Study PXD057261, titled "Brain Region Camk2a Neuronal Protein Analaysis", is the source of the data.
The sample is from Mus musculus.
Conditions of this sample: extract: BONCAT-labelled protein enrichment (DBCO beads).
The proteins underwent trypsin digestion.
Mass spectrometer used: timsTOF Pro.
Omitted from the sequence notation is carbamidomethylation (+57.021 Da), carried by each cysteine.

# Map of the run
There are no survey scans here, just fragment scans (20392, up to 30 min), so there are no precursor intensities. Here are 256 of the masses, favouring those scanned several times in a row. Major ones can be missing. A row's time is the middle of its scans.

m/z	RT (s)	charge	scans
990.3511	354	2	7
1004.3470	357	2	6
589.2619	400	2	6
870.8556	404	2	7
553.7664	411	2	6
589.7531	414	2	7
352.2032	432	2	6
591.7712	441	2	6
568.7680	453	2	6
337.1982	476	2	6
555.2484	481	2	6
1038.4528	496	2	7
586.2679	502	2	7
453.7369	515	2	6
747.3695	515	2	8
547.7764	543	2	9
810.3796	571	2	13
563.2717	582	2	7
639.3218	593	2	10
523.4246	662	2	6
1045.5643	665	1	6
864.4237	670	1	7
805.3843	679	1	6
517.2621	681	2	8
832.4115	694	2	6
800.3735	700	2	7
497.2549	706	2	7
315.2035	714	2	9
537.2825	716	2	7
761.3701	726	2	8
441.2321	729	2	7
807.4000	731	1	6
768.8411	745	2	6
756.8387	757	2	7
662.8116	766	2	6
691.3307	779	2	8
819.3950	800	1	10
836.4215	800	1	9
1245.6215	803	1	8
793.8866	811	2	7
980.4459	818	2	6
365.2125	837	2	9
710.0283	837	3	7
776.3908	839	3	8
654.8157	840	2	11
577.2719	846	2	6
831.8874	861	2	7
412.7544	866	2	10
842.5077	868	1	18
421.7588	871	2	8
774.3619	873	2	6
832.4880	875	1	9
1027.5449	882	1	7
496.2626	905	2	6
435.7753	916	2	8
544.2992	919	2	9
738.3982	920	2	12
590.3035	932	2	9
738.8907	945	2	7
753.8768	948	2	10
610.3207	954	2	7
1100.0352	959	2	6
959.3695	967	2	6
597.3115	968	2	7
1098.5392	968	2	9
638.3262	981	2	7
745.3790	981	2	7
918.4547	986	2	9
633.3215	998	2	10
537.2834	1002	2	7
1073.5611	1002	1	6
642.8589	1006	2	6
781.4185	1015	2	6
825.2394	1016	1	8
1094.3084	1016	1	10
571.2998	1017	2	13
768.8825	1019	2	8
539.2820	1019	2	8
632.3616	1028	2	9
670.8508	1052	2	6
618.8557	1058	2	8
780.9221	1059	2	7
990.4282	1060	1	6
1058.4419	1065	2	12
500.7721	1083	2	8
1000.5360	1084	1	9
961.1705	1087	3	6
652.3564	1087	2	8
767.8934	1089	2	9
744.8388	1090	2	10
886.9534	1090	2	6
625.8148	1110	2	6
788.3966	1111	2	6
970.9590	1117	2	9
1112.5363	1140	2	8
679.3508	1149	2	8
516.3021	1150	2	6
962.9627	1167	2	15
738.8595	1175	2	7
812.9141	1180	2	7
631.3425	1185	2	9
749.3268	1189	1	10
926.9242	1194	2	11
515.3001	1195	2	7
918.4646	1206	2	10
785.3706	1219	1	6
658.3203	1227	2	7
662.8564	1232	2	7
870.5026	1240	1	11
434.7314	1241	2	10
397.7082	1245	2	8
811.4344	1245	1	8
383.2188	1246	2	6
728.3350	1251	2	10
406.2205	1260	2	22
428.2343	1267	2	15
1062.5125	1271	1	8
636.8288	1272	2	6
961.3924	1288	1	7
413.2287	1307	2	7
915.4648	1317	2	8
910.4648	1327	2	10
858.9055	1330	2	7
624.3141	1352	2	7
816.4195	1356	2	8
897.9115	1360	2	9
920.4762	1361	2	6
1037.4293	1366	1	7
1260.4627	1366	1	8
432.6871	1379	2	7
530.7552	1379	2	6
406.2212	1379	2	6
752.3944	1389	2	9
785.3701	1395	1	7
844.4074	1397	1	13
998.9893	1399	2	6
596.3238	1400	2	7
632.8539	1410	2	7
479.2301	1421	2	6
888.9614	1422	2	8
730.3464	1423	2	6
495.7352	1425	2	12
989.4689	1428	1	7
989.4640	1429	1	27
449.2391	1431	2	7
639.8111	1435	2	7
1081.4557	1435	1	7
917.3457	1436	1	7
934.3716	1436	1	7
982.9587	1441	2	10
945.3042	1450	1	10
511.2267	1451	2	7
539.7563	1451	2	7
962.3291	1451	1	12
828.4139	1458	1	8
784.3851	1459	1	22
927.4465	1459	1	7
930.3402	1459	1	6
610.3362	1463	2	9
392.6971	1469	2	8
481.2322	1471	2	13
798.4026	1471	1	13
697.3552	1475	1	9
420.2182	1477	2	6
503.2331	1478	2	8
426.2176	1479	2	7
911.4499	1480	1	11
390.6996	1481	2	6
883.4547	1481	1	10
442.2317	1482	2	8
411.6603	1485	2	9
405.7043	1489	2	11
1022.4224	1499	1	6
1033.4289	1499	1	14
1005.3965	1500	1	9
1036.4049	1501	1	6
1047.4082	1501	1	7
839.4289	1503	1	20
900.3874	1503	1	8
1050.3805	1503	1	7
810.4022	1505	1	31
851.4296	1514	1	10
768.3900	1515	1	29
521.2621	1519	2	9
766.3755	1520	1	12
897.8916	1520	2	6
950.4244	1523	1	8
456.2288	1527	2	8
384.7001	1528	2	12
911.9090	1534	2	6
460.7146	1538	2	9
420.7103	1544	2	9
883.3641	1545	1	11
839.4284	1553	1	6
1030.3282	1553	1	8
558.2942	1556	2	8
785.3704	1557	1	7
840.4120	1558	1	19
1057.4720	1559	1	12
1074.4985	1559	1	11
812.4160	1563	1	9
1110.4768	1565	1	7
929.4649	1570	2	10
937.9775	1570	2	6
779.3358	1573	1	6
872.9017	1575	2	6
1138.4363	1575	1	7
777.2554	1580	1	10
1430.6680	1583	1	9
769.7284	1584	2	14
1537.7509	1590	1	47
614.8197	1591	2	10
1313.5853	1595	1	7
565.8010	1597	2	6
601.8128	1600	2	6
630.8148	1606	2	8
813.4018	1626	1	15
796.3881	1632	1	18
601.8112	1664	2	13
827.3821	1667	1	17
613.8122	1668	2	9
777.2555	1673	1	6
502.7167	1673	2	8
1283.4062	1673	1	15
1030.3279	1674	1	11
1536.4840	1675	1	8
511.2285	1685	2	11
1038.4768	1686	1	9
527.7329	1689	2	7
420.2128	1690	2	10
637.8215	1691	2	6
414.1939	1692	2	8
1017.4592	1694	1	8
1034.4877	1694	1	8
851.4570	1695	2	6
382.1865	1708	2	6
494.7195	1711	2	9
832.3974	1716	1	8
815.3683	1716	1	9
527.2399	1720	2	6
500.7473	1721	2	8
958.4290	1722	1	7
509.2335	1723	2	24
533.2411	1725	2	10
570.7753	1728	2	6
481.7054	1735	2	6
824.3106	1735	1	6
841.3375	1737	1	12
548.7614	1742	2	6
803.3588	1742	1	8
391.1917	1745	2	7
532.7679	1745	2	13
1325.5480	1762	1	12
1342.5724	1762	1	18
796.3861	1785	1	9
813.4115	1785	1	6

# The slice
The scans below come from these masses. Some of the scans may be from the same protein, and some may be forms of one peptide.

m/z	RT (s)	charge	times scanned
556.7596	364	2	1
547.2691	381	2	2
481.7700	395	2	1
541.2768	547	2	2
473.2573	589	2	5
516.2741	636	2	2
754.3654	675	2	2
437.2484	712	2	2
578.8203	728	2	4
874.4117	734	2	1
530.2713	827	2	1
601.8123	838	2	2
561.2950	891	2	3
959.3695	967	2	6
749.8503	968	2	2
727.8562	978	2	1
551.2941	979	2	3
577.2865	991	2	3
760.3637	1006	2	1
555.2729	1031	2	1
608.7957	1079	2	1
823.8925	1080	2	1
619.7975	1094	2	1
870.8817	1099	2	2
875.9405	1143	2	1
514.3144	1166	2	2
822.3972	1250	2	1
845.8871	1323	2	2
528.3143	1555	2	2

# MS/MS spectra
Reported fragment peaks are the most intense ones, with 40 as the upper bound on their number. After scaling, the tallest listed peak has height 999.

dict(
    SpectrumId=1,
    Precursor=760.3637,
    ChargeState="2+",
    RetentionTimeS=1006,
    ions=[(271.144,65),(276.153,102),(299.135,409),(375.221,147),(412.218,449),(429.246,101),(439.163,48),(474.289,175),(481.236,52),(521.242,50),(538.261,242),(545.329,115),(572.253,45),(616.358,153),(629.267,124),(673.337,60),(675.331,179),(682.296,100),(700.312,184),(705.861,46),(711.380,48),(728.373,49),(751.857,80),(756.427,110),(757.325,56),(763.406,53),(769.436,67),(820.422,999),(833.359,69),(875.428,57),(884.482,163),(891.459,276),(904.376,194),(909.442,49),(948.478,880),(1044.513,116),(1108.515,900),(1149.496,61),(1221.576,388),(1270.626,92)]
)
Labelled peaks:
276.15  y_2+ +EK
375.22  y_3+ +V
474.29  y_4+ +V
545.33  y_5+ +A
616.36  y_6+ +A
763.41  y_7+ +M[Oxidation]
820.42  y_8+ +G
891.46  y_9+ +A
948.48  y_10+ +G
1108.52  y_11+ +C
1221.58  y_12+ +L
675.33  y_13++ +Q
299.14  b_3+ +[Formyl]-AAQ
412.22  b_4+ +L
572.25  b_5+ +C
629.27  b_6+ +G
700.31  b_7+ +A
757.33  b_8+ +G
904.38  b_9+ +M[Oxidation]
756.43  y_8-CH4SO+
884.48  y_10-CH4SO+
1044.51  y_11-CH4SO+
682.30  b_7-H2O+
271.14  a_3+
751.86  parent-NH3++
Candidate: [Formyl]-AAQLCGAGM[Oxidation]AAVVEK (0.90)
From: Hexokinase-1 (Hk1, P17710)

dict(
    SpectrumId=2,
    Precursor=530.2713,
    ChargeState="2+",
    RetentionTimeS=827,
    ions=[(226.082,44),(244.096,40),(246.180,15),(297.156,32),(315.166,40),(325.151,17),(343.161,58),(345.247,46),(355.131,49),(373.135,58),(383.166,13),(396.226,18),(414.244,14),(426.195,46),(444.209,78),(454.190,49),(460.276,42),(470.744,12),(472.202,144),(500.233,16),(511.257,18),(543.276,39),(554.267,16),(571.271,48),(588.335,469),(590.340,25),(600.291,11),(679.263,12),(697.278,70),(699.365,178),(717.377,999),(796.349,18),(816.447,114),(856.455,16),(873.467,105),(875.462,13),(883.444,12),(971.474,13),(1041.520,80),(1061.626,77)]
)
Labelled peaks:
246.18  y_2+ +VK
345.25  y_3+ +V
460.28  y_4+ +D
588.34  y_6+ +GA
717.38  y_7+ +E
816.45  y_8+ +V
873.47  y_9+ +G
244.10  b_3+ +[Formyl]-ASG
343.16  b_4+ +V
472.20  b_5+ +E
699.37  y_7-H2O+
226.08  b_3-H2O+
325.15  b_4-H2O+
454.19  b_5-H2O+
697.28  b_8-H2O+
796.35  b_9-H2O+
315.17  a_4+
444.21  a_5+
373.14  int(EGAD)
Candidate: [Formyl]-ASGVEGADVVK (0.75); alternatively AS[Formyl]GVEGADVVK (0.10); alternatively other (0.15)
These differ only in where the modification sits.
From: Hexokinase-1 (Hk1, P17710)

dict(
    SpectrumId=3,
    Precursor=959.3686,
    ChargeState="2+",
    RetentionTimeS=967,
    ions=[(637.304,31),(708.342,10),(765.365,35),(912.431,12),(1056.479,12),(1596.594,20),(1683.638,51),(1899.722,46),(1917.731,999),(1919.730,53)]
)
Labelled peaks: none made
Candidate: unidentified

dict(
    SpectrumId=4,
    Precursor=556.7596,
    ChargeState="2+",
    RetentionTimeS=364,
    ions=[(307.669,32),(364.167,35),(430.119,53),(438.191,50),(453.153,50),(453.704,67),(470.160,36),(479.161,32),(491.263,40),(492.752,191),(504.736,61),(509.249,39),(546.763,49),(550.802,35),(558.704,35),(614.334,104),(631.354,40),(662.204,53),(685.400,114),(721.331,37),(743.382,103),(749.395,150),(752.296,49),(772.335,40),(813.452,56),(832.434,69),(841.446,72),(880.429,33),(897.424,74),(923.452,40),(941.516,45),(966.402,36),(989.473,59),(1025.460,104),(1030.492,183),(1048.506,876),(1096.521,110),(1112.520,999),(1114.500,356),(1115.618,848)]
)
Labelled peaks:
749.40  y_6+
1025.46  y_8+ +EM[Oxidation]
966.40  b_8+
685.40  y_6-CH4SO+
832.43  y_7-CH4SO+
504.74  y_8-NH3++
Candidate: SEM[Oxidation]EM[Oxidation]GLRK (0.90)
From: Hexokinase-1 (Hk1, P17710)

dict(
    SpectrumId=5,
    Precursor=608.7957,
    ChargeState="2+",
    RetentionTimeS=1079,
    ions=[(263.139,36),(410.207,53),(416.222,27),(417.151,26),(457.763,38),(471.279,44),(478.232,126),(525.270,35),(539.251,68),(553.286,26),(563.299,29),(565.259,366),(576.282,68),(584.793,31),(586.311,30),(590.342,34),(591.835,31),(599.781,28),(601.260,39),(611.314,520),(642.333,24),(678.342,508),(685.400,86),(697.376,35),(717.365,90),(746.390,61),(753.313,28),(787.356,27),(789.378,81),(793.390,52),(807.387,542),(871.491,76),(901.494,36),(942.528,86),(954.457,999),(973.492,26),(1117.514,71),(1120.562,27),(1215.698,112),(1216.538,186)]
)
Labelled peaks:
478.23  y_4+
565.26  y_5+ +S
678.34  y_6+ +I
807.39  y_7+ +E
954.46  y_8+ +F
1117.51  y_9+ +Y
263.14  b_2+ +VY
410.21  b_3+ +F
539.25  b_4+ +E
789.38  y_7-H2O+
Candidate: VYFEISESSR (0.99)
From: Ryanodine receptor 2 (Ryr2, E9Q401) (or a close relative)

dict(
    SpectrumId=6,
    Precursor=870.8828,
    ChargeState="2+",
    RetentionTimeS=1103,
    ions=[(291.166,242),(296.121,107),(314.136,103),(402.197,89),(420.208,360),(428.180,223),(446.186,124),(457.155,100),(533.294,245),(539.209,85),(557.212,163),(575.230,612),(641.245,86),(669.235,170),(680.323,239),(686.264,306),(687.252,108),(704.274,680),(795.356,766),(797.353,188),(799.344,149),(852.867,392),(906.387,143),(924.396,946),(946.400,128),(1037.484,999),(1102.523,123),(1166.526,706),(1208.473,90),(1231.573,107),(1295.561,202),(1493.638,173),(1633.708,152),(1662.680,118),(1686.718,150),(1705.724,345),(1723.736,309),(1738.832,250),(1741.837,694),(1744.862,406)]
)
Labelled peaks:
291.17  y_3+ +SGK
420.21  y_4+ +E
533.29  y_5+ +L
680.32  y_6+ +M[Oxidation]
795.36  y_7+ +D
924.40  y_8+ +E
1037.48  y_9+ +L
1166.53  y_10+ +E
1295.56  y_11+ +E
446.19  b_4+
575.23  b_5+ +E
704.27  b_6+ +E
946.40  b_8+ +LE
1208.47  b_10+ +DM[Oxidation]
402.20  y_4-H2O+
906.39  y_8-H2O+
1102.52  y_10-CH4SO+
1231.57  y_11-CH4SO+
1493.64  y_13-NH3+
797.35  y_14-H2O++
314.14  b_3-H2O+
428.18  b_4-H2O+
686.26  b_6-H2O+
687.25  b_6-NH3+
799.34  b_7-H2O+
Candidate: [Formyl]-TTTNEELEDM[Oxidation]LESGK (0.80); alternatively other (0.20)
From: Syntaxin-1B (Stx1b, P61264), if the peptide is right

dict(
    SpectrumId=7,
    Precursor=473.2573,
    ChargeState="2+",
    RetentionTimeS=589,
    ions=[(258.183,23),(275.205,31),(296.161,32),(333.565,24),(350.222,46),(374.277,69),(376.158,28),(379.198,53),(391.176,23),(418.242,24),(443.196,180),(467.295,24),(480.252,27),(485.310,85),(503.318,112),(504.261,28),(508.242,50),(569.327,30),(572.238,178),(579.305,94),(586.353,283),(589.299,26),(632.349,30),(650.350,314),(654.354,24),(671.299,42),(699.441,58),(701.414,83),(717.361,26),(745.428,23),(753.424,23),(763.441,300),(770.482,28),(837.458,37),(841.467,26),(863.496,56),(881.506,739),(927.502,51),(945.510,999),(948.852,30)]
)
Labelled peaks:
275.21  y_2+ +KK
374.28  y_3+ +V
503.32  y_4+ +E
650.35  y_5+ +M[Oxidation]
763.44  y_6+ +L
296.16  b_3+ +[Gln->pyro-Glu]-QAL
443.20  b_4+ +M[Oxidation]
572.24  b_5+ +E
671.30  b_6+ +V
258.18  y_2-NH3+
485.31  y_4-H2O+
586.35  y_5-CH4SO+
632.35  y_5-H2O+
699.44  y_6-CH4SO+
745.43  y_6-H2O+
770.48  y_7-CH4SO+
379.20  b_4-CH4SO+
508.24  b_5-CH4SO+
945.51  parent+
Candidate: [Gln->pyro-Glu]-QALM[Oxidation]EVKK (0.99)
From: Hexokinase-1 (Hk1, P17710)

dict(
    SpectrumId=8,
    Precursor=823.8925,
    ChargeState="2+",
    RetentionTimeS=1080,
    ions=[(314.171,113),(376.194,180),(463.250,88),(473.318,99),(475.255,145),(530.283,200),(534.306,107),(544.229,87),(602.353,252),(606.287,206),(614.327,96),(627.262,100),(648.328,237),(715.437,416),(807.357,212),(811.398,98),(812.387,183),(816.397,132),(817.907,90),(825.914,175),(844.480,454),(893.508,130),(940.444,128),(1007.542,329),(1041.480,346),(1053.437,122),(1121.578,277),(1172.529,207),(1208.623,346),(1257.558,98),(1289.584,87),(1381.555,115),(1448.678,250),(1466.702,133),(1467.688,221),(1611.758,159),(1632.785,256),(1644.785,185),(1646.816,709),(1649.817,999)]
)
Labelled peaks:
463.25  y_4+
648.33  y_6+ +NA
811.40  y_7+ +Y
940.44  y_8+ +E
1041.48  y_9+ +T
1172.53  y_10+ +M
376.19  b_3+ +FVE
475.26  b_4+ +V
606.29  b_5+ +M
Candidate: FVEVMTEYNATQSK (0.99)
From: Syntaxin-1B (Stx1b, P61264)

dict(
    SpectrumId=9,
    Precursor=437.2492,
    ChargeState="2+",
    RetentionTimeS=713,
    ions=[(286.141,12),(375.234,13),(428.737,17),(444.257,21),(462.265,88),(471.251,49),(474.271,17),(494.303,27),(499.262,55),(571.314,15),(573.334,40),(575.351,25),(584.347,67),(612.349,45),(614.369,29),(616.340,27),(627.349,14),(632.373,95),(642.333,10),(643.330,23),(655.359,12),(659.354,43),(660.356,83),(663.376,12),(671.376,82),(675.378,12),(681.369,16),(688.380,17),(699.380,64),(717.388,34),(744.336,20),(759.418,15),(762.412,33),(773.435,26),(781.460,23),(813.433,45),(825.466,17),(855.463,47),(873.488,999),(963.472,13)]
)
Labelled peaks:
375.23  y_3+ +LSR
462.27  y_4+ +S
575.35  y_5+ +L
632.37  y_6+ +G
499.26  b_5+
612.35  b_6+ +L
699.38  b_7+ +S
444.26  y_4-H2O+
614.37  y_6-H2O+
681.37  b_7-H2O+
584.35  a_6+
428.74  parent-NH3++
873.49  parent+
Candidate: [Formyl]-GRGLSLSR (0.75); alternatively other (0.25)
From: Isoform 4 of Myelin basic protein (Mbp, P04370-4) (or a close relative), if the peptide is right

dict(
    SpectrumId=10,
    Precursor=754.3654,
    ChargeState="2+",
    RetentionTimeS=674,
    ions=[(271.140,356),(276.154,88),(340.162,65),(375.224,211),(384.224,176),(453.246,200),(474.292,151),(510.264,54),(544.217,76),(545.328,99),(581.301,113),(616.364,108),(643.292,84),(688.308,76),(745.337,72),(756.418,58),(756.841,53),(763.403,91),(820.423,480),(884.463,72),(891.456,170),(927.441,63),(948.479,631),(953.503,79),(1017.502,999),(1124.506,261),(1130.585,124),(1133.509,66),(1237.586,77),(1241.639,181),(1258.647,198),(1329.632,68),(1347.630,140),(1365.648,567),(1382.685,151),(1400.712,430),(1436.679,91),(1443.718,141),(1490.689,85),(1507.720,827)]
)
Compared with scan 1, the neutral mass is about 12.00 Da lighter. Shared peaks include that scan's y_2+, y_3+, y_4+, y_5+ and y_6+.
Labelled peaks:
276.15  y_2+ +EK
375.22  y_3+ +V
474.29  y_4+ +V
545.33  y_5+ +A
616.36  y_6+ +A
1124.51  y_11+
1237.59  y_12+ +L
1365.65  y_13+ +Q
1436.68  y_14+ +A
271.14  b_3+ +AAQ
384.22  b_4+ +L
1133.51  b_12+
1347.63  y_13-H2O+
1507.72  parent+
Candidate: AAQLCGAGM[Dioxidation]AAVVEK (0.85); alternatively other (0.15)
From: Hexokinase-1 (Hk1, P17710)

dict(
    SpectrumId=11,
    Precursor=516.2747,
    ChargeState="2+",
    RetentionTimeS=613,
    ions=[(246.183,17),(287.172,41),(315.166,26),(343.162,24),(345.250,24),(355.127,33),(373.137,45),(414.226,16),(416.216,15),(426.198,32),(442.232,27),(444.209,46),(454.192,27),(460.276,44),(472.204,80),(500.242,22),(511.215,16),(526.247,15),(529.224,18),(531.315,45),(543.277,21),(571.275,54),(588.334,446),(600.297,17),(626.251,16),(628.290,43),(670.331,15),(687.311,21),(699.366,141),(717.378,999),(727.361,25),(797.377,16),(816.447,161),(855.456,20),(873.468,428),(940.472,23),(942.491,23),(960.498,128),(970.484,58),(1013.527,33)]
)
Labelled peaks:
246.18  y_2+ +VK
345.25  y_3+ +V
460.28  y_4+ +D
531.32  y_5+ +A
588.33  y_6+ +G
717.38  y_7+ +E
816.45  y_8+ +V
873.47  y_9+ +G
960.50  y_10+ +S
315.17  b_4+
444.21  b_5+ +E
699.37  y_7-H2O+
855.46  y_9-H2O+
942.49  y_10-H2O+
426.20  b_5-H2O+
287.17  a_4+
416.22  a_5+
343.16  int(GVEG)
373.14  int(EGAD)
Candidate: ASGVEGADVVK (0.99)
From: Hexokinase-1 (Hk1, P17710)

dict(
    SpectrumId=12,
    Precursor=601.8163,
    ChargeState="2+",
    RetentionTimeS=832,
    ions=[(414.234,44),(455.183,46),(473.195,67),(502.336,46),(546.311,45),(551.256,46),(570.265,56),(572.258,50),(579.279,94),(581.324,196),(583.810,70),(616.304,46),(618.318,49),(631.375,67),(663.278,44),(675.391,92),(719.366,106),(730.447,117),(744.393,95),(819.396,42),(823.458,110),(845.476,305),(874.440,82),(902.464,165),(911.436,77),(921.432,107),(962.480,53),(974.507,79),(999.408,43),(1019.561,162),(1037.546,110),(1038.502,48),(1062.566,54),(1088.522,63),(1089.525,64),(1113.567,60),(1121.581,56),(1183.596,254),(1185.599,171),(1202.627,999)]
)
Labelled peaks:
502.34  y_4+
631.38  y_5+ +E
730.45  y_6+ +V
845.48  y_7+ +D
572.26  b_5+
414.23  y_7-H2O++
455.18  b_4-H2O+
1202.63  parent+
Candidate: [Formyl]-LSEDVEQVKK (0.85); alternatively other (0.15)
From: Syntaxin-1B (Stx1b, P61264)

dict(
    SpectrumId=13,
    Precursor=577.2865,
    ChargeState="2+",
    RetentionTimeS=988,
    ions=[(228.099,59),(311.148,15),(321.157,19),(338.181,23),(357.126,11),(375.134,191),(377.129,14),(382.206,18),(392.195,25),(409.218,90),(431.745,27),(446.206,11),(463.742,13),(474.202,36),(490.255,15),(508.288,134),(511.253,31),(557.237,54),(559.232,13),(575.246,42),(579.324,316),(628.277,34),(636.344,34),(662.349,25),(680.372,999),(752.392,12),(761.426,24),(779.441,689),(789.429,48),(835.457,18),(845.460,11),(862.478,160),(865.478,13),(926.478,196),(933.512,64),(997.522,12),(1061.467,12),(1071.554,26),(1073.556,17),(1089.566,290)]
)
Labelled peaks:
338.18  y_2+ +YR
409.22  y_3+ +A
508.29  y_4+ +V
579.32  y_5+ +A
680.37  y_6+ +T
779.44  y_7+ +V
926.48  y_8+ +M[Oxidation]
463.74  y_8++
997.52  y_9+ +A
228.10  b_3+ +[Formyl]-GAA
375.13  b_4+ +M[Oxidation]
474.20  b_5+ +V
575.25  b_6+ +T
321.16  y_2-NH3+
392.20  y_3-NH3+
761.43  y_7-H2O+
862.48  y_8-CH4SO+
431.75  y_8-CH4SO++
933.51  y_9-CH4SO+
490.26  y_9-H2O++
357.13  b_4-H2O+
511.25  b_6-CH4SO+
557.24  b_6-H2O+
628.28  b_7-H2O+
752.39  b_9-CH4SO+
446.21  a_5+
Candidate: [Formyl]-GAAM[Oxidation]VTAVAYR (0.85); alternatively other (0.15)
From: Hexokinase-1 (Hk1, P17710) (or a close relative)

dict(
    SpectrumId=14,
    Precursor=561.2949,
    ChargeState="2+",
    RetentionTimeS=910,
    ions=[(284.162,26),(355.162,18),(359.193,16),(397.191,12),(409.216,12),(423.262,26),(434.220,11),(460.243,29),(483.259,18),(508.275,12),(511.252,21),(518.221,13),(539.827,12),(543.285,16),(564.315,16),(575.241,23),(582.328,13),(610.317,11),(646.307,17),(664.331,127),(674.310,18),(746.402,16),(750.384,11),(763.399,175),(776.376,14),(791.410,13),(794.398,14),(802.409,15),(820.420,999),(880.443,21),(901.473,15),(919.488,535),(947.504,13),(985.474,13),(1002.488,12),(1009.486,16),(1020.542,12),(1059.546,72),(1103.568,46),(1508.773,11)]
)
Labelled peaks:
423.26  y_3+ +LYK
664.33  y_6+ +DGS[Dehydrated]
763.40  y_7+ +V
820.42  y_8+ +G
919.49  y_9+ +V
1020.54  y_10+ +T
359.19  b_4+
802.41  y_8-H2O+
901.47  y_9-H2O+
284.16  b_3-H2O+
794.40  b_9-H2O+
355.16  int(DGS[Dehydrated]L)
Candidate: TTVGVDGS[Dehydrated]LYK (0.75); alternatively TTVGVD[Dehydrated]GSLYK (0.10); alternatively other (0.15)
These differ only in where the modification sits.
From: Hexokinase-1 (Hk1, P17710)

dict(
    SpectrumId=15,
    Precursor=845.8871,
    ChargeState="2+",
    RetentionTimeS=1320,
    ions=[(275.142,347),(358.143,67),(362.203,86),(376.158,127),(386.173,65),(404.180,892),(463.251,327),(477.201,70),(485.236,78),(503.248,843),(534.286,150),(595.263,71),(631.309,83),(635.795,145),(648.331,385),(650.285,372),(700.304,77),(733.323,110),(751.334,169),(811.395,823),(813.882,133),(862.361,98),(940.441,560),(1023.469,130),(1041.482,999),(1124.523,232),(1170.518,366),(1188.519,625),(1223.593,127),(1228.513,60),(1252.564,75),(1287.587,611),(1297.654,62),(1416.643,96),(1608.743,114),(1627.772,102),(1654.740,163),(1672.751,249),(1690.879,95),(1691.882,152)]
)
Against scan 8, this peptide measures about 43.99 Da heavier. Shared peaks include that scan's y_4+, y_6+, y_7+, y_8+ and y_9+. Shifted by that mass: scan 8's b_5+ to 650.29.
Labelled peaks:
362.20  y_3+ +QSK
463.25  y_4+ +T
534.29  y_5+ +A
648.33  y_6+ +N
811.40  y_7+ +Y
940.44  y_8+ +E
1041.48  y_9+ +T
1188.52  y_10+ +M[Oxidation]
1287.59  y_11+ +V
1416.64  y_12+ +E
275.14  b_2+ +[Formyl]-FV
404.18  b_3+ +E
503.25  b_4+ +V
650.29  b_5+ +M[Oxidation]
751.33  b_6+ +T
1228.51  b_10+
631.31  y_6-NH3+
1023.47  y_9-H2O+
1124.52  y_10-CH4SO+
1170.52  y_10-H2O+
1223.59  y_11-CH4SO+
700.30  y_12-NH3++
386.17  b_3-H2O+
485.24  b_4-H2O+
733.32  b_6-H2O+
862.36  b_7-H2O+
813.88  parent-CH4SO++
477.20  int(EVM[Oxidation]T)
Candidate: [Formyl]-FVEVM[Oxidation]TEYNATQSK (0.90)
From: Syntaxin-1B (Stx1b, P61264)

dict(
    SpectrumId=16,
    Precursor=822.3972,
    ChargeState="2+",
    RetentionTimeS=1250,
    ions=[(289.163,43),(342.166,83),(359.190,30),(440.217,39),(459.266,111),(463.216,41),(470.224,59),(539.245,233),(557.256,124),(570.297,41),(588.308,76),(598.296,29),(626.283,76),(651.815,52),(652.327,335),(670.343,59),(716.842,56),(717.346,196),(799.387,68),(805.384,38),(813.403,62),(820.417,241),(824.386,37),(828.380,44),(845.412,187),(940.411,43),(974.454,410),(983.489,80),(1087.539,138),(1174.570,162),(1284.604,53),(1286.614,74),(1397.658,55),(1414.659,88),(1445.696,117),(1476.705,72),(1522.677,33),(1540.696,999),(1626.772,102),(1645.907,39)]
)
Labelled peaks:
289.16  y_2+ +NR
459.27  y_4+ +GL
588.31  y_5+ +E
717.35  y_6+ +E
845.41  y_7+ +Q
974.45  y_8+ +E
1087.54  y_9+ +I
1174.57  y_10+ +S
651.82  y_11++ +Q
342.17  b_3+ +[Formyl]-AIE
470.22  b_4+ +Q
557.26  b_5+ +S
670.34  b_6+ +I
799.39  b_7+ +E
570.30  y_5-H2O+
828.38  y_7-NH3+
1284.60  y_11-H2O+
1414.66  y_12-NH3+
539.25  b_5-H2O+
652.33  b_6-H2O+
813.40  parent-H2O++
Candidate: [Formyl]-AIEQSIEQEEGLNR (0.85); alternatively other (0.15)
From: Syntaxin-1B (Stx1b, P61264)

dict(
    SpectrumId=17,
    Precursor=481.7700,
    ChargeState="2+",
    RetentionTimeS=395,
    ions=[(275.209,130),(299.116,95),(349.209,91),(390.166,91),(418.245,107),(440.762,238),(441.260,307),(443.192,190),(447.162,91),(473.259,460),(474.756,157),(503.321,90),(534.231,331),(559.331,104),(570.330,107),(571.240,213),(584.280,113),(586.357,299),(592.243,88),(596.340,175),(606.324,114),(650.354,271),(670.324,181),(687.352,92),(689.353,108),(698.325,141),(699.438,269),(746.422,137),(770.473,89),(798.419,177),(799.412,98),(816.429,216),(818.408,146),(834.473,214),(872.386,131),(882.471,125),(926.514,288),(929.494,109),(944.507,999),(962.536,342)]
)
Compared with scan 7, the neutral mass is about 17.03 Da heavier. The peaks in common include scan 7's y_2+, y_4+ and y_5+.
Labelled peaks:
275.21  y_2+ +KK
503.32  y_4+ +EV
650.35  y_5+ +M[Oxidation]
834.47  y_7+ +AL
816.43  b_7+
586.36  y_5-CH4SO+
699.44  y_6-CH4SO+
746.42  y_6-NH3+
770.47  y_7-CH4SO+
443.19  b_4-NH3+
670.32  b_6-H2O+
798.42  b_7-H2O+
799.41  b_7-NH3+
473.26  parent-NH3++
962.54  parent+
Candidate: QALM[Oxidation]EVKK (0.99)
From: Hexokinase-1 (Hk1, P17710)

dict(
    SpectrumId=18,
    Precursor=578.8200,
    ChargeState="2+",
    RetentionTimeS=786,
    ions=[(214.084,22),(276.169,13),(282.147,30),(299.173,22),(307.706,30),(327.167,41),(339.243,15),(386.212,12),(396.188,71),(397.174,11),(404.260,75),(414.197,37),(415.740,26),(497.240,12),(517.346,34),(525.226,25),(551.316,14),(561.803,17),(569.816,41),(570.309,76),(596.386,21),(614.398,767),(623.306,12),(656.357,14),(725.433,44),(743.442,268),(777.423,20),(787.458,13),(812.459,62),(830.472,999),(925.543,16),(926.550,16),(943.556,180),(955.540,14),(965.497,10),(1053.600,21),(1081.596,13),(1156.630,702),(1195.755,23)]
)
Labelled peaks:
276.17  y_2+ +TR
404.26  y_3+ +K
517.35  y_4+ +L
614.40  y_5+ +P
307.71  y_5++
743.44  y_6+ +E
830.47  y_7+ +S
415.74  y_7++
943.56  y_8+ +I
214.08  b_2+ +[Formyl]-GQ
327.17  b_3+ +I
414.20  b_4+ +S
596.39  y_5-H2O+
725.43  y_6-H2O+
812.46  y_7-H2O+
925.54  y_8-H2O+
1053.60  y_9-H2O+
396.19  b_4-H2O+
397.17  b_4-NH3+
525.23  b_5-H2O+
965.50  b_9-NH3+
299.17  a_3+
569.82  parent-H2O++
570.31  parent-NH3++
1156.63  parent+
926.55  y_8-H2O+ isotope
Candidate: [Formyl]-GQISEPLKTR (0.85); alternatively other (0.15)
From: Hexokinase-1 (Hk1, P17710)

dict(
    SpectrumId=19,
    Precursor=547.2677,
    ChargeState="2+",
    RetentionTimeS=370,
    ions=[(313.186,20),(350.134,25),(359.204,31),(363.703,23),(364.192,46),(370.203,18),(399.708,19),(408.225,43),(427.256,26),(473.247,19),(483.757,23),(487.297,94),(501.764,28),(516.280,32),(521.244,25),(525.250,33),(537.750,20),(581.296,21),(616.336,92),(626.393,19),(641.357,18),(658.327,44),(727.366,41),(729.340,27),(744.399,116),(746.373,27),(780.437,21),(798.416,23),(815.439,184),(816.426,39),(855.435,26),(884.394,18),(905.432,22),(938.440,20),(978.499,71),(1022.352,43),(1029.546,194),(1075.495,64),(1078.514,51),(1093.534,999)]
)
Labelled peaks:
359.20  y_3+ +PSR
487.30  y_4+ +K
616.34  y_5+ +E
744.40  y_6+ +Q
815.44  y_7+ +A
408.23  y_7++
978.50  y_8+ +Y
350.13  b_3+ +DYA
727.37  y_6-NH3+
363.70  y_6-H2O++
364.19  y_6-NH3++
798.42  y_7-NH3+
399.71  y_7-NH3++
313.19  int(KPS)
Candidate: DYAQEKPSR (0.99)
From: Ryanodine receptor 2 (Ryr2, E9Q401)

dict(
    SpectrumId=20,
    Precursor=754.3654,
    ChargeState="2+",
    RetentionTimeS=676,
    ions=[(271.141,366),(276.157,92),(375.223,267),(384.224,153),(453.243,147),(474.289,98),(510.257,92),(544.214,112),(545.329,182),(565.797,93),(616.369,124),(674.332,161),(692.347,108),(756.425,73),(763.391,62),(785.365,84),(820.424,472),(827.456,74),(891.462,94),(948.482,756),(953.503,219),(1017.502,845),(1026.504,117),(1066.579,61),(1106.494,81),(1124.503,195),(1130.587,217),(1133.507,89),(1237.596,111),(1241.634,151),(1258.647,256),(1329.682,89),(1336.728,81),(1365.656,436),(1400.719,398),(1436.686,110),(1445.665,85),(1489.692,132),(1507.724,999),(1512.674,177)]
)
Same precursor as scan 10 and at about the same time. Recurring here: scan 10's y_3+, y_4+, y_5+, y_6+, y_11+, y_12+, y_13+ and y_14+.
Labelled peaks:
276.16  y_2+ +EK
375.22  y_3+ +V
474.29  y_4+ +V
545.33  y_5+ +A
616.37  y_6+ +A
1124.50  y_11+
1237.60  y_12+ +L
1365.66  y_13+ +Q
1436.69  y_14+ +A
271.14  b_3+ +AAQ
384.22  b_4+ +L
1133.51  b_12+
1106.49  y_11-H2O+
674.33  y_13-H2O++
1507.72  parent+
Candidate: AAQLCGAGM[Dioxidation]AAVVEK (0.85); alternatively other (0.15)
From: Hexokinase-1 (Hk1, P17710)

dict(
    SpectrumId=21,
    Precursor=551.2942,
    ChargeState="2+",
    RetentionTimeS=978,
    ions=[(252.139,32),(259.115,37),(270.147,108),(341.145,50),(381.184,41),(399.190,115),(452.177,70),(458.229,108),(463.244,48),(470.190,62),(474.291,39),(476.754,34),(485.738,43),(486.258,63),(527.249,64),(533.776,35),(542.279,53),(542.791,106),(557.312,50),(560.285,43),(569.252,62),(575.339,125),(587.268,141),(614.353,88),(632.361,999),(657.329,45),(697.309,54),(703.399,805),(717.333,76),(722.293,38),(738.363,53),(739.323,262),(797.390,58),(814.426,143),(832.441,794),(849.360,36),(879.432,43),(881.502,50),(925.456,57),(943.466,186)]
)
Labelled peaks:
474.29  y_4+
575.34  y_5+ +T
632.36  y_6+ +G
703.40  y_7+ +A
832.44  y_8+ +E
270.15  b_2+ +[Formyl]-IQ
399.19  b_3+ +E
527.25  b_5+ +AG
614.35  y_6-H2O+
814.43  y_8-H2O+
943.47  y_9-NH3+
252.14  b_2-H2O+
739.32  b_7-H2O+
542.28  parent-H2O++
Candidate: [Formyl]-IQEAGTEVVK (0.90)
From: Malate dehydrogenase, mitochondrial (Mdh2, P08249)

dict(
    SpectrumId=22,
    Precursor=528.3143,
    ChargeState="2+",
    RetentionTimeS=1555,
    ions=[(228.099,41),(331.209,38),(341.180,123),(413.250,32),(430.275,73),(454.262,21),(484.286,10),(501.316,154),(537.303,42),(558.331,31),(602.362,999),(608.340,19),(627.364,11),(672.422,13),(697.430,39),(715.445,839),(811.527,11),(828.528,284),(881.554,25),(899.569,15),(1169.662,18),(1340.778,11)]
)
Labelled peaks:
331.21  y_3+ +GVR
430.28  y_4+ +V
501.32  y_5+ +A
602.36  y_6+ +T
715.45  y_7+ +I
828.53  y_8+ +L
899.57  y_9+ +A
228.10  b_3+ +[Formyl]-GAA
341.18  b_4+ +L
454.26  b_5+ +I
413.25  y_4-NH3+
484.29  y_5-NH3+
697.43  y_7-H2O+
881.55  y_9-H2O+
537.30  b_6-H2O+
608.34  b_7-H2O+
Candidate: [Formyl]-GAALITAVGVR (0.90)
From: Hexokinase-1 (Hk1, P17710)

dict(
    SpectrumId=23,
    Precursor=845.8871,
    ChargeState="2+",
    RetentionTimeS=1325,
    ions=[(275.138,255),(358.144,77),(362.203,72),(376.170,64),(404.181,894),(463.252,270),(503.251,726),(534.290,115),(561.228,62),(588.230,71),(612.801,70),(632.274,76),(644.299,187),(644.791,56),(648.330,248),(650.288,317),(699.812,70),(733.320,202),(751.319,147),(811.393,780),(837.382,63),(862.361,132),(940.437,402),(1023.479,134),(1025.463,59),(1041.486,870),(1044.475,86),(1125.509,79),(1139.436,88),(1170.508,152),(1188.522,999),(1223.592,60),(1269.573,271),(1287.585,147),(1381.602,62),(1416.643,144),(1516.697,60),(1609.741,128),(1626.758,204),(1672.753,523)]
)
Same precursor as scan 15 and at about the same time. Shared peaks include scan 15's y_5+, y_6+, y_7+, y_8+, y_9+, y_10+, y_11+ and y_12+.
Labelled peaks:
362.20  y_3+ +QSK
463.25  y_4+ +T
534.29  y_5+ +A
648.33  y_6+ +N
811.39  y_7+ +Y
940.44  y_8+ +E
1041.49  y_9+ +T
1188.52  y_10+ +M[Oxidation]
1287.59  y_11+ +V
644.30  y_11++
1416.64  y_12+ +E
275.14  b_2+ +[Formyl]-FV
404.18  b_3+ +E
503.25  b_4+ +V
650.29  b_5+ +M[Oxidation]
1023.48  y_9-H2O+
1170.51  y_10-H2O+
1223.59  y_11-CH4SO+
1269.57  y_11-H2O+
699.81  y_12-H2O++
632.27  b_5-H2O+
733.32  b_6-H2O+
862.36  b_7-H2O+
837.38  parent-NH3++
Candidate: [Formyl]-FVEVM[Oxidation]TEYNATQSK (0.90)
From: Syntaxin-1B (Stx1b, P61264)

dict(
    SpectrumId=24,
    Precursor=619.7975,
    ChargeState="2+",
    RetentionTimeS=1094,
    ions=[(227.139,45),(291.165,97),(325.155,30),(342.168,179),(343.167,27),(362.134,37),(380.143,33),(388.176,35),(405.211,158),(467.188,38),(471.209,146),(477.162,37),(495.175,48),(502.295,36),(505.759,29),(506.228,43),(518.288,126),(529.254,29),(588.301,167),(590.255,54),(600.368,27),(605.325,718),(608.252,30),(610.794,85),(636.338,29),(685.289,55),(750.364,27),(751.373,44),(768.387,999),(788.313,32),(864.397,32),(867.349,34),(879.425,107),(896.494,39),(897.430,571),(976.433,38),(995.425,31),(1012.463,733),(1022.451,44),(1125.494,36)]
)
Labelled peaks:
291.17  y_3+ +SGK
405.21  y_4+ +N
518.29  y_5+ +L
605.33  y_6+ +S
768.39  y_7+ +Y
897.43  y_8+ +E
1012.46  y_9+ +D
227.14  b_2+ +[Formyl]-VV
342.17  b_3+ +D
471.21  b_4+ +E
388.18  y_4-NH3+
588.30  y_6-NH3+
750.36  y_7-H2O+
751.37  y_7-NH3+
879.43  y_8-H2O+
995.43  y_9-NH3+
610.79  parent-H2O++
362.13  int(EYS-H2O)
380.14  int(EYS)
495.18  int(DEYS)
Candidate: [Formyl]-VVDEYSLNSGK (0.90)
From: Hexokinase-1 (Hk1, P17710)

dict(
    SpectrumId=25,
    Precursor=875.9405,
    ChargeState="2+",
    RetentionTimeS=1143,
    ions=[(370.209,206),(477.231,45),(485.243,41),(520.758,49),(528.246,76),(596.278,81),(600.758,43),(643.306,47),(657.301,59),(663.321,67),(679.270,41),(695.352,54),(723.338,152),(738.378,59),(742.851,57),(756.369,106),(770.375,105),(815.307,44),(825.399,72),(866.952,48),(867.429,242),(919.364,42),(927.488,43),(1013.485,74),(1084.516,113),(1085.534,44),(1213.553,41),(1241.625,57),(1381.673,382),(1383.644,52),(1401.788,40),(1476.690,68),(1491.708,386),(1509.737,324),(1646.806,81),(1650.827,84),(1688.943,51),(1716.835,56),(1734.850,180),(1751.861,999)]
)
Labelled peaks:
528.25  y_4+
657.30  y_5+ +E
770.38  y_6+ +L
1013.49  y_9+ +SGV
1084.52  y_10+ +A
1381.67  y_13+ +PEA
1509.74  y_14+ +Q
370.21  b_3+ +LQQ
738.38  b_7+
825.40  b_8+ +S
1491.71  y_14-H2O+
867.43  parent-NH3++
477.23  int(LEYA)
Candidate: LQQPEAASGVLEYAM[Oxidation]K (0.99)
From: Serine/threonine-protein kinase mTOR (Mtor, Q9JLN9)

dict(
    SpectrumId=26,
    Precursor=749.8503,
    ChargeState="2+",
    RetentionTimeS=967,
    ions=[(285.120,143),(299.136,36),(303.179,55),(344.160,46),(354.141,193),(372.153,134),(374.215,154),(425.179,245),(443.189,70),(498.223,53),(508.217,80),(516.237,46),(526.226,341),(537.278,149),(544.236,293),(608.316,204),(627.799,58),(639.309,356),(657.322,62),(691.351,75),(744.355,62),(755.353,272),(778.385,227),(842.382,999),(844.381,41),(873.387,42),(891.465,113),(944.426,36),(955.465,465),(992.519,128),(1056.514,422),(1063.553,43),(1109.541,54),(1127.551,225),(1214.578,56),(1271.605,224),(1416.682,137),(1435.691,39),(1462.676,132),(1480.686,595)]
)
Labelled peaks:
303.18  y_3+ +GAR
374.22  y_4+ +A
537.28  y_5+ +Y
608.32  y_6+ +A
755.35  y_7+ +M[Oxidation]
842.38  y_8+ +S
955.47  y_9+ +L
1056.51  y_10+ +T
1127.55  y_11+ +A
1214.58  y_12+ +S
1271.61  y_13+ +G
285.12  b_4+
372.15  b_5+ +S
443.19  b_6+ +A
544.24  b_7+ +T
657.32  b_8+ +L
744.36  b_9+ +S
691.35  y_7-CH4SO+
778.39  y_8-CH4SO+
891.47  y_9-CH4SO+
992.52  y_10-CH4SO+
1063.55  y_11-CH4SO+
1109.54  y_11-H2O+
627.80  y_13-NH3++
354.14  b_5-H2O+
425.18  b_6-H2O+
526.23  b_7-H2O+
639.31  b_8-H2O+
Candidate: [Formyl]-AGAGSATLSM[Oxidation]AYAGAR (0.85); alternatively other (0.15)
From: Malate dehydrogenase, mitochondrial (Mdh2, P08249)

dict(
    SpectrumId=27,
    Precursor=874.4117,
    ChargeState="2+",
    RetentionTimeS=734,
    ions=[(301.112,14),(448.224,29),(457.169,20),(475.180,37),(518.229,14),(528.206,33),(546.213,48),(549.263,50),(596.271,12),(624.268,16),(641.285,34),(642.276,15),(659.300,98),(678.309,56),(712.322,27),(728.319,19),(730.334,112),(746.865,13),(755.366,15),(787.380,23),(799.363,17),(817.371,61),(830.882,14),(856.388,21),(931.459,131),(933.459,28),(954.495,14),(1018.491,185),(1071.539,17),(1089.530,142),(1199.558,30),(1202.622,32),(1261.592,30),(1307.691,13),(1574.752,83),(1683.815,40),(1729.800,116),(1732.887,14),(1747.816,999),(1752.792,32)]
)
Labelled peaks:
448.22  y_4+
549.26  y_5+ +T
678.31  y_6+ +E
931.46  y_9+ +GPV
1018.49  y_10+ +S
1089.53  y_11+ +A
1202.62  y_12+ +L
787.38  y_16++
475.18  b_5+
546.21  b_6+ +A
659.30  b_7+ +L
730.33  b_8+ +A
817.37  b_9+ +S
1199.56  b_13+
954.50  y_10-CH4SO+
457.17  b_5-H2O+
528.21  b_6-H2O+
641.29  b_7-H2O+
642.28  b_7-NH3+
712.32  b_8-H2O+
799.36  b_9-H2O+
856.39  b_10-H2O+
1747.82  parent+
Candidate: SSQGDALASGPVETGPM[Oxidation]K (0.99)
From: Serine/threonine-protein kinase mTOR (Mtor, Q9JLN9)

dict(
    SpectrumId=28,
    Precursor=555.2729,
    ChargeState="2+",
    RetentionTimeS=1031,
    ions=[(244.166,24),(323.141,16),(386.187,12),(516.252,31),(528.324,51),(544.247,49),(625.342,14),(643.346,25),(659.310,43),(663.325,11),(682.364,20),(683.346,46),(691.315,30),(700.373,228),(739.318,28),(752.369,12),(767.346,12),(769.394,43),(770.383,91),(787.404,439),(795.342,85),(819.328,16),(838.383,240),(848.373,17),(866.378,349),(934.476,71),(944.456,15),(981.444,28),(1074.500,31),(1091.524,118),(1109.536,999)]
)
Labelled peaks:
244.17  y_2+ +PK
528.32  y_5+ +RGA
643.35  y_6+ +D
700.37  y_7+ +G
787.40  y_8+ +S
934.48  y_9+ +F
323.14  b_2+ +[Formyl]-FF
795.34  b_7+
866.38  b_8+ +A
625.34  y_6-H2O+
682.36  y_7-H2O+
683.35  y_7-NH3+
769.39  y_8-H2O+
770.38  y_8-NH3+
848.37  b_8-H2O+
767.35  a_7+
838.38  a_8+
1109.54  parent+
Candidate: [Formyl]-FFSGDRGAPK (0.80); alternatively other (0.20)
From: Isoform 4 of Myelin basic protein (Mbp, P04370-4) (or a close relative), if the peptide is right

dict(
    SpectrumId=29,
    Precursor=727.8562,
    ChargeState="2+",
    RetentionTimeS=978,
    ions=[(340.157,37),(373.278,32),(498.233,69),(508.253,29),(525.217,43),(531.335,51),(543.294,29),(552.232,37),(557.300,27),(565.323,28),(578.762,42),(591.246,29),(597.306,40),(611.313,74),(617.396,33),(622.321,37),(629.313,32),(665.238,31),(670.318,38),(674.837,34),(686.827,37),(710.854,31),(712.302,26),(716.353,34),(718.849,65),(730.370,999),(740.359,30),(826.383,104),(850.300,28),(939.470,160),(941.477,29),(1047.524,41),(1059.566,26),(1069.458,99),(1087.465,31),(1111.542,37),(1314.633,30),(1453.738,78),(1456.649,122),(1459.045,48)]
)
Labelled peaks:
826.38  y_8+
939.47  y_9+ +L
1111.54  y_11+ +AT
629.31  b_8+
716.35  b_9+ +S
498.23  b_7-H2O+
611.31  b_8-H2O+
718.85  parent-H2O++
Candidate: AGAGSATLSMAYAGAR (0.90)
From: Malate dehydrogenase, mitochondrial (Mdh2, P08249)

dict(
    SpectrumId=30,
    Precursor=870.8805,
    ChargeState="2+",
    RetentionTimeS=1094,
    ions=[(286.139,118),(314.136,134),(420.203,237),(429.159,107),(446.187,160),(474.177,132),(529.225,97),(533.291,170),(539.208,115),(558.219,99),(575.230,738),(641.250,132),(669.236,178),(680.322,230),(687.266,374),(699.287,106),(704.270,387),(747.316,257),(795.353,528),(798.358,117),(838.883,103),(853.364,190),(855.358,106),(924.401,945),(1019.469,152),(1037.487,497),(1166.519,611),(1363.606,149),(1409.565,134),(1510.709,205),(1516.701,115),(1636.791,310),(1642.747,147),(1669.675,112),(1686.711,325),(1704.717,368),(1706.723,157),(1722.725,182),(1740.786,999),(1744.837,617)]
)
Labelled peaks:
420.20  y_4+
533.29  y_5+ +L
680.32  y_6+ +M[Oxidation]
795.35  y_7+ +D
924.40  y_8+ +E
1037.49  y_9+ +L
1166.52  y_10+ +E
446.19  b_4+
575.23  b_5+ +E
704.27  b_6+ +E
1019.47  y_9-H2O+
747.32  y_13-NH3++
314.14  b_3-H2O+
429.16  b_4-NH3+
Candidate: [Formyl]-TTTNEELEDM[Oxidation]LESGK (0.85); alternatively other (0.15)
From: Syntaxin-1B (Stx1b, P61264)

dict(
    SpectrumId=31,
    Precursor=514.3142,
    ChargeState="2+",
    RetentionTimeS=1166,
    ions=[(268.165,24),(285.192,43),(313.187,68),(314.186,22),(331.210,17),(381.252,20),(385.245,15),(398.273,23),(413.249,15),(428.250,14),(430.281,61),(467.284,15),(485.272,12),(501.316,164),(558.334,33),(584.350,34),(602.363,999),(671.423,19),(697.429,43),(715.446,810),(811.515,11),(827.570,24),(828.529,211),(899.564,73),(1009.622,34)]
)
Relative to scan 22, the neutral mass is about 28.00 Da lighter. Recurring here: scan 22's y_3+, y_4+, y_5+, y_6+, y_7+, y_8+ and y_9+. Moved by the same mass: that scan's b_4+ to 313.19.
Labelled peaks:
331.21  y_3+ +GVR
430.28  y_4+ +V
501.32  y_5+ +A
602.36  y_6+ +T
715.45  y_7+ +I
828.53  y_8+ +L
899.56  y_9+ +A
313.19  b_4+
697.43  b_8+
314.19  y_3-NH3+
413.25  y_4-NH3+
584.35  y_6-H2O+
811.52  y_8-NH3+
285.19  a_4+
385.25  int(ITAV)
Candidate: GAALITAVGVR (0.99)
From: Hexokinase-1 (Hk1, P17710)

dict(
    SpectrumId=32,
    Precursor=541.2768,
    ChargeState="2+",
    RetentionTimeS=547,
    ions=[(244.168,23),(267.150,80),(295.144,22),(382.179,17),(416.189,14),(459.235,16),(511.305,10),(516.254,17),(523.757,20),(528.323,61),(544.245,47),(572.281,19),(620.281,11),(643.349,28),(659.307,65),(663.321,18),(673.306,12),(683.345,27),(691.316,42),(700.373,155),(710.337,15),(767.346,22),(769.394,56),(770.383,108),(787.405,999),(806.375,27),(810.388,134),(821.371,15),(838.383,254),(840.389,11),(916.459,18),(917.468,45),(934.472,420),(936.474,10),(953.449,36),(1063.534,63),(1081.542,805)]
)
Labelled peaks:
244.17  y_2+ +PK
528.32  y_5+ +RGA
643.35  y_6+ +D
700.37  y_7+ +G
787.41  y_8+ +S
934.47  y_9+ +F
295.14  b_2+ +FF
382.18  b_3+ +S
767.35  b_7+
838.38  b_8+ +A
683.35  y_7-NH3+
769.39  y_8-H2O+
770.38  y_8-NH3+
916.46  y_9-H2O+
267.15  a_2+
810.39  a_8+
1081.54  parent+
416.19  int(SGDR)
Candidate: FFSGDRGAPK (0.99)
From: Isoform 4 of Myelin basic protein (Mbp, P04370-4) (or a close relative)

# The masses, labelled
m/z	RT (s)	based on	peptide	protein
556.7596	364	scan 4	SEM[Oxidation]EM[Oxidation]GLRK	Hk1
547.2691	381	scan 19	DYAQEKPSR	Ryr2
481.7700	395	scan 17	QALM[Oxidation]EVKK	Hk1
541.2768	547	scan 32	FFSGDRGAPK	Mbp (or a close relative)
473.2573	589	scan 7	[Gln->pyro-Glu]-QALM[Oxidation]EVKK	Hk1
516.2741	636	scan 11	ASGVEGADVVK	Hk1
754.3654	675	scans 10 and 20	AAQLCGAGM[Dioxidation]AAVVEK	Hk1
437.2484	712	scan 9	[Formyl]-GRGLSLSR (uncertain)	Mbp (or a close relative), if the peptide is right
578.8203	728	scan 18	[Formyl]-GQISEPLKTR	Hk1
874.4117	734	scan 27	SSQGDALASGPVETGPM[Oxidation]K	Mtor
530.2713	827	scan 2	[Formyl]-ASGVEGADVVK (site uncertain)	Hk1
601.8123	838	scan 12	[Formyl]-LSEDVEQVKK	Stx1b
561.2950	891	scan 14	TTVGVDGS[Dehydrated]LYK (site uncertain)	Hk1
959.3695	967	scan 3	unknown	-
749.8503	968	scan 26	[Formyl]-AGAGSATLSM[Oxidation]AYAGAR	Mdh2
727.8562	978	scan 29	AGAGSATLSMAYAGAR	Mdh2
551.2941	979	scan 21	[Formyl]-IQEAGTEVVK	Mdh2
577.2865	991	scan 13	[Formyl]-GAAM[Oxidation]VTAVAYR	Hk1 (or a close relative)
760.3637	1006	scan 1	[Formyl]-AAQLCGAGM[Oxidation]AAVVEK	Hk1
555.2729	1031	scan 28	[Formyl]-FFSGDRGAPK (uncertain)	Mbp (or a close relative), if the peptide is right
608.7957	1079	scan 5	VYFEISESSR	Ryr2 (or a close relative)
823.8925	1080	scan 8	FVEVMTEYNATQSK	Stx1b
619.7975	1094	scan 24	[Formyl]-VVDEYSLNSGK	Hk1
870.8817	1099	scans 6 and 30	[Formyl]-TTTNEELEDM[Oxidation]LESGK	Stx1b
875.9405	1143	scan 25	LQQPEAASGVLEYAM[Oxidation]K	Mtor
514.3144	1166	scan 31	GAALITAVGVR	Hk1
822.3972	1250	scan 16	[Formyl]-AIEQSIEQEEGLNR	Stx1b
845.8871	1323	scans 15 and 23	[Formyl]-FVEVM[Oxidation]TEYNATQSK	Stx1b
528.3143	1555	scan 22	[Formyl]-GAALITAVGVR	Hk1

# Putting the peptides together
- Scans 1, 2, 4, 7, 10, 11, 13, 14, 17, 18, 20, 22, 24 and 31: 9 peptides of Hexokinase-1 (Hk1, P17710). These scans cover residues 233-243, 464-474, 508-518, 538-545, 549-557, 784-794, 826-835, 886-900 and 956-966 of its 974 residues. 1 of the peptides could also come from a close relative.
- Scans 5 and 19: 2 peptides of Ryanodine receptor 2 (Ryr2, E9Q401). These scans cover residues 1375-1383 and 4147-4156 of its 4966 residues. 1 of the peptides could also come from a close relative.
- Scans 8, 12, 15, 16, 23 and 30: 4 peptides of Syntaxin-1B (Stx1b, P61264). These scans cover residues 46-55, 94-107, 126-139 and 158-172 of its 288 residues. Scan 6 may belong here too.
- Scans 21, 26 and 29: 2 peptides of Malate dehydrogenase, mitochondrial (Mdh2, P08249). These scans cover residues 230-239 and 242-257 of its 338 residues.
- Scans 25 and 27: 2 peptides of Serine/threonine-protein kinase mTOR (Mtor, Q9JLN9). These scans cover residues 1239-1256 and 1423-1438 of its 2549 residues.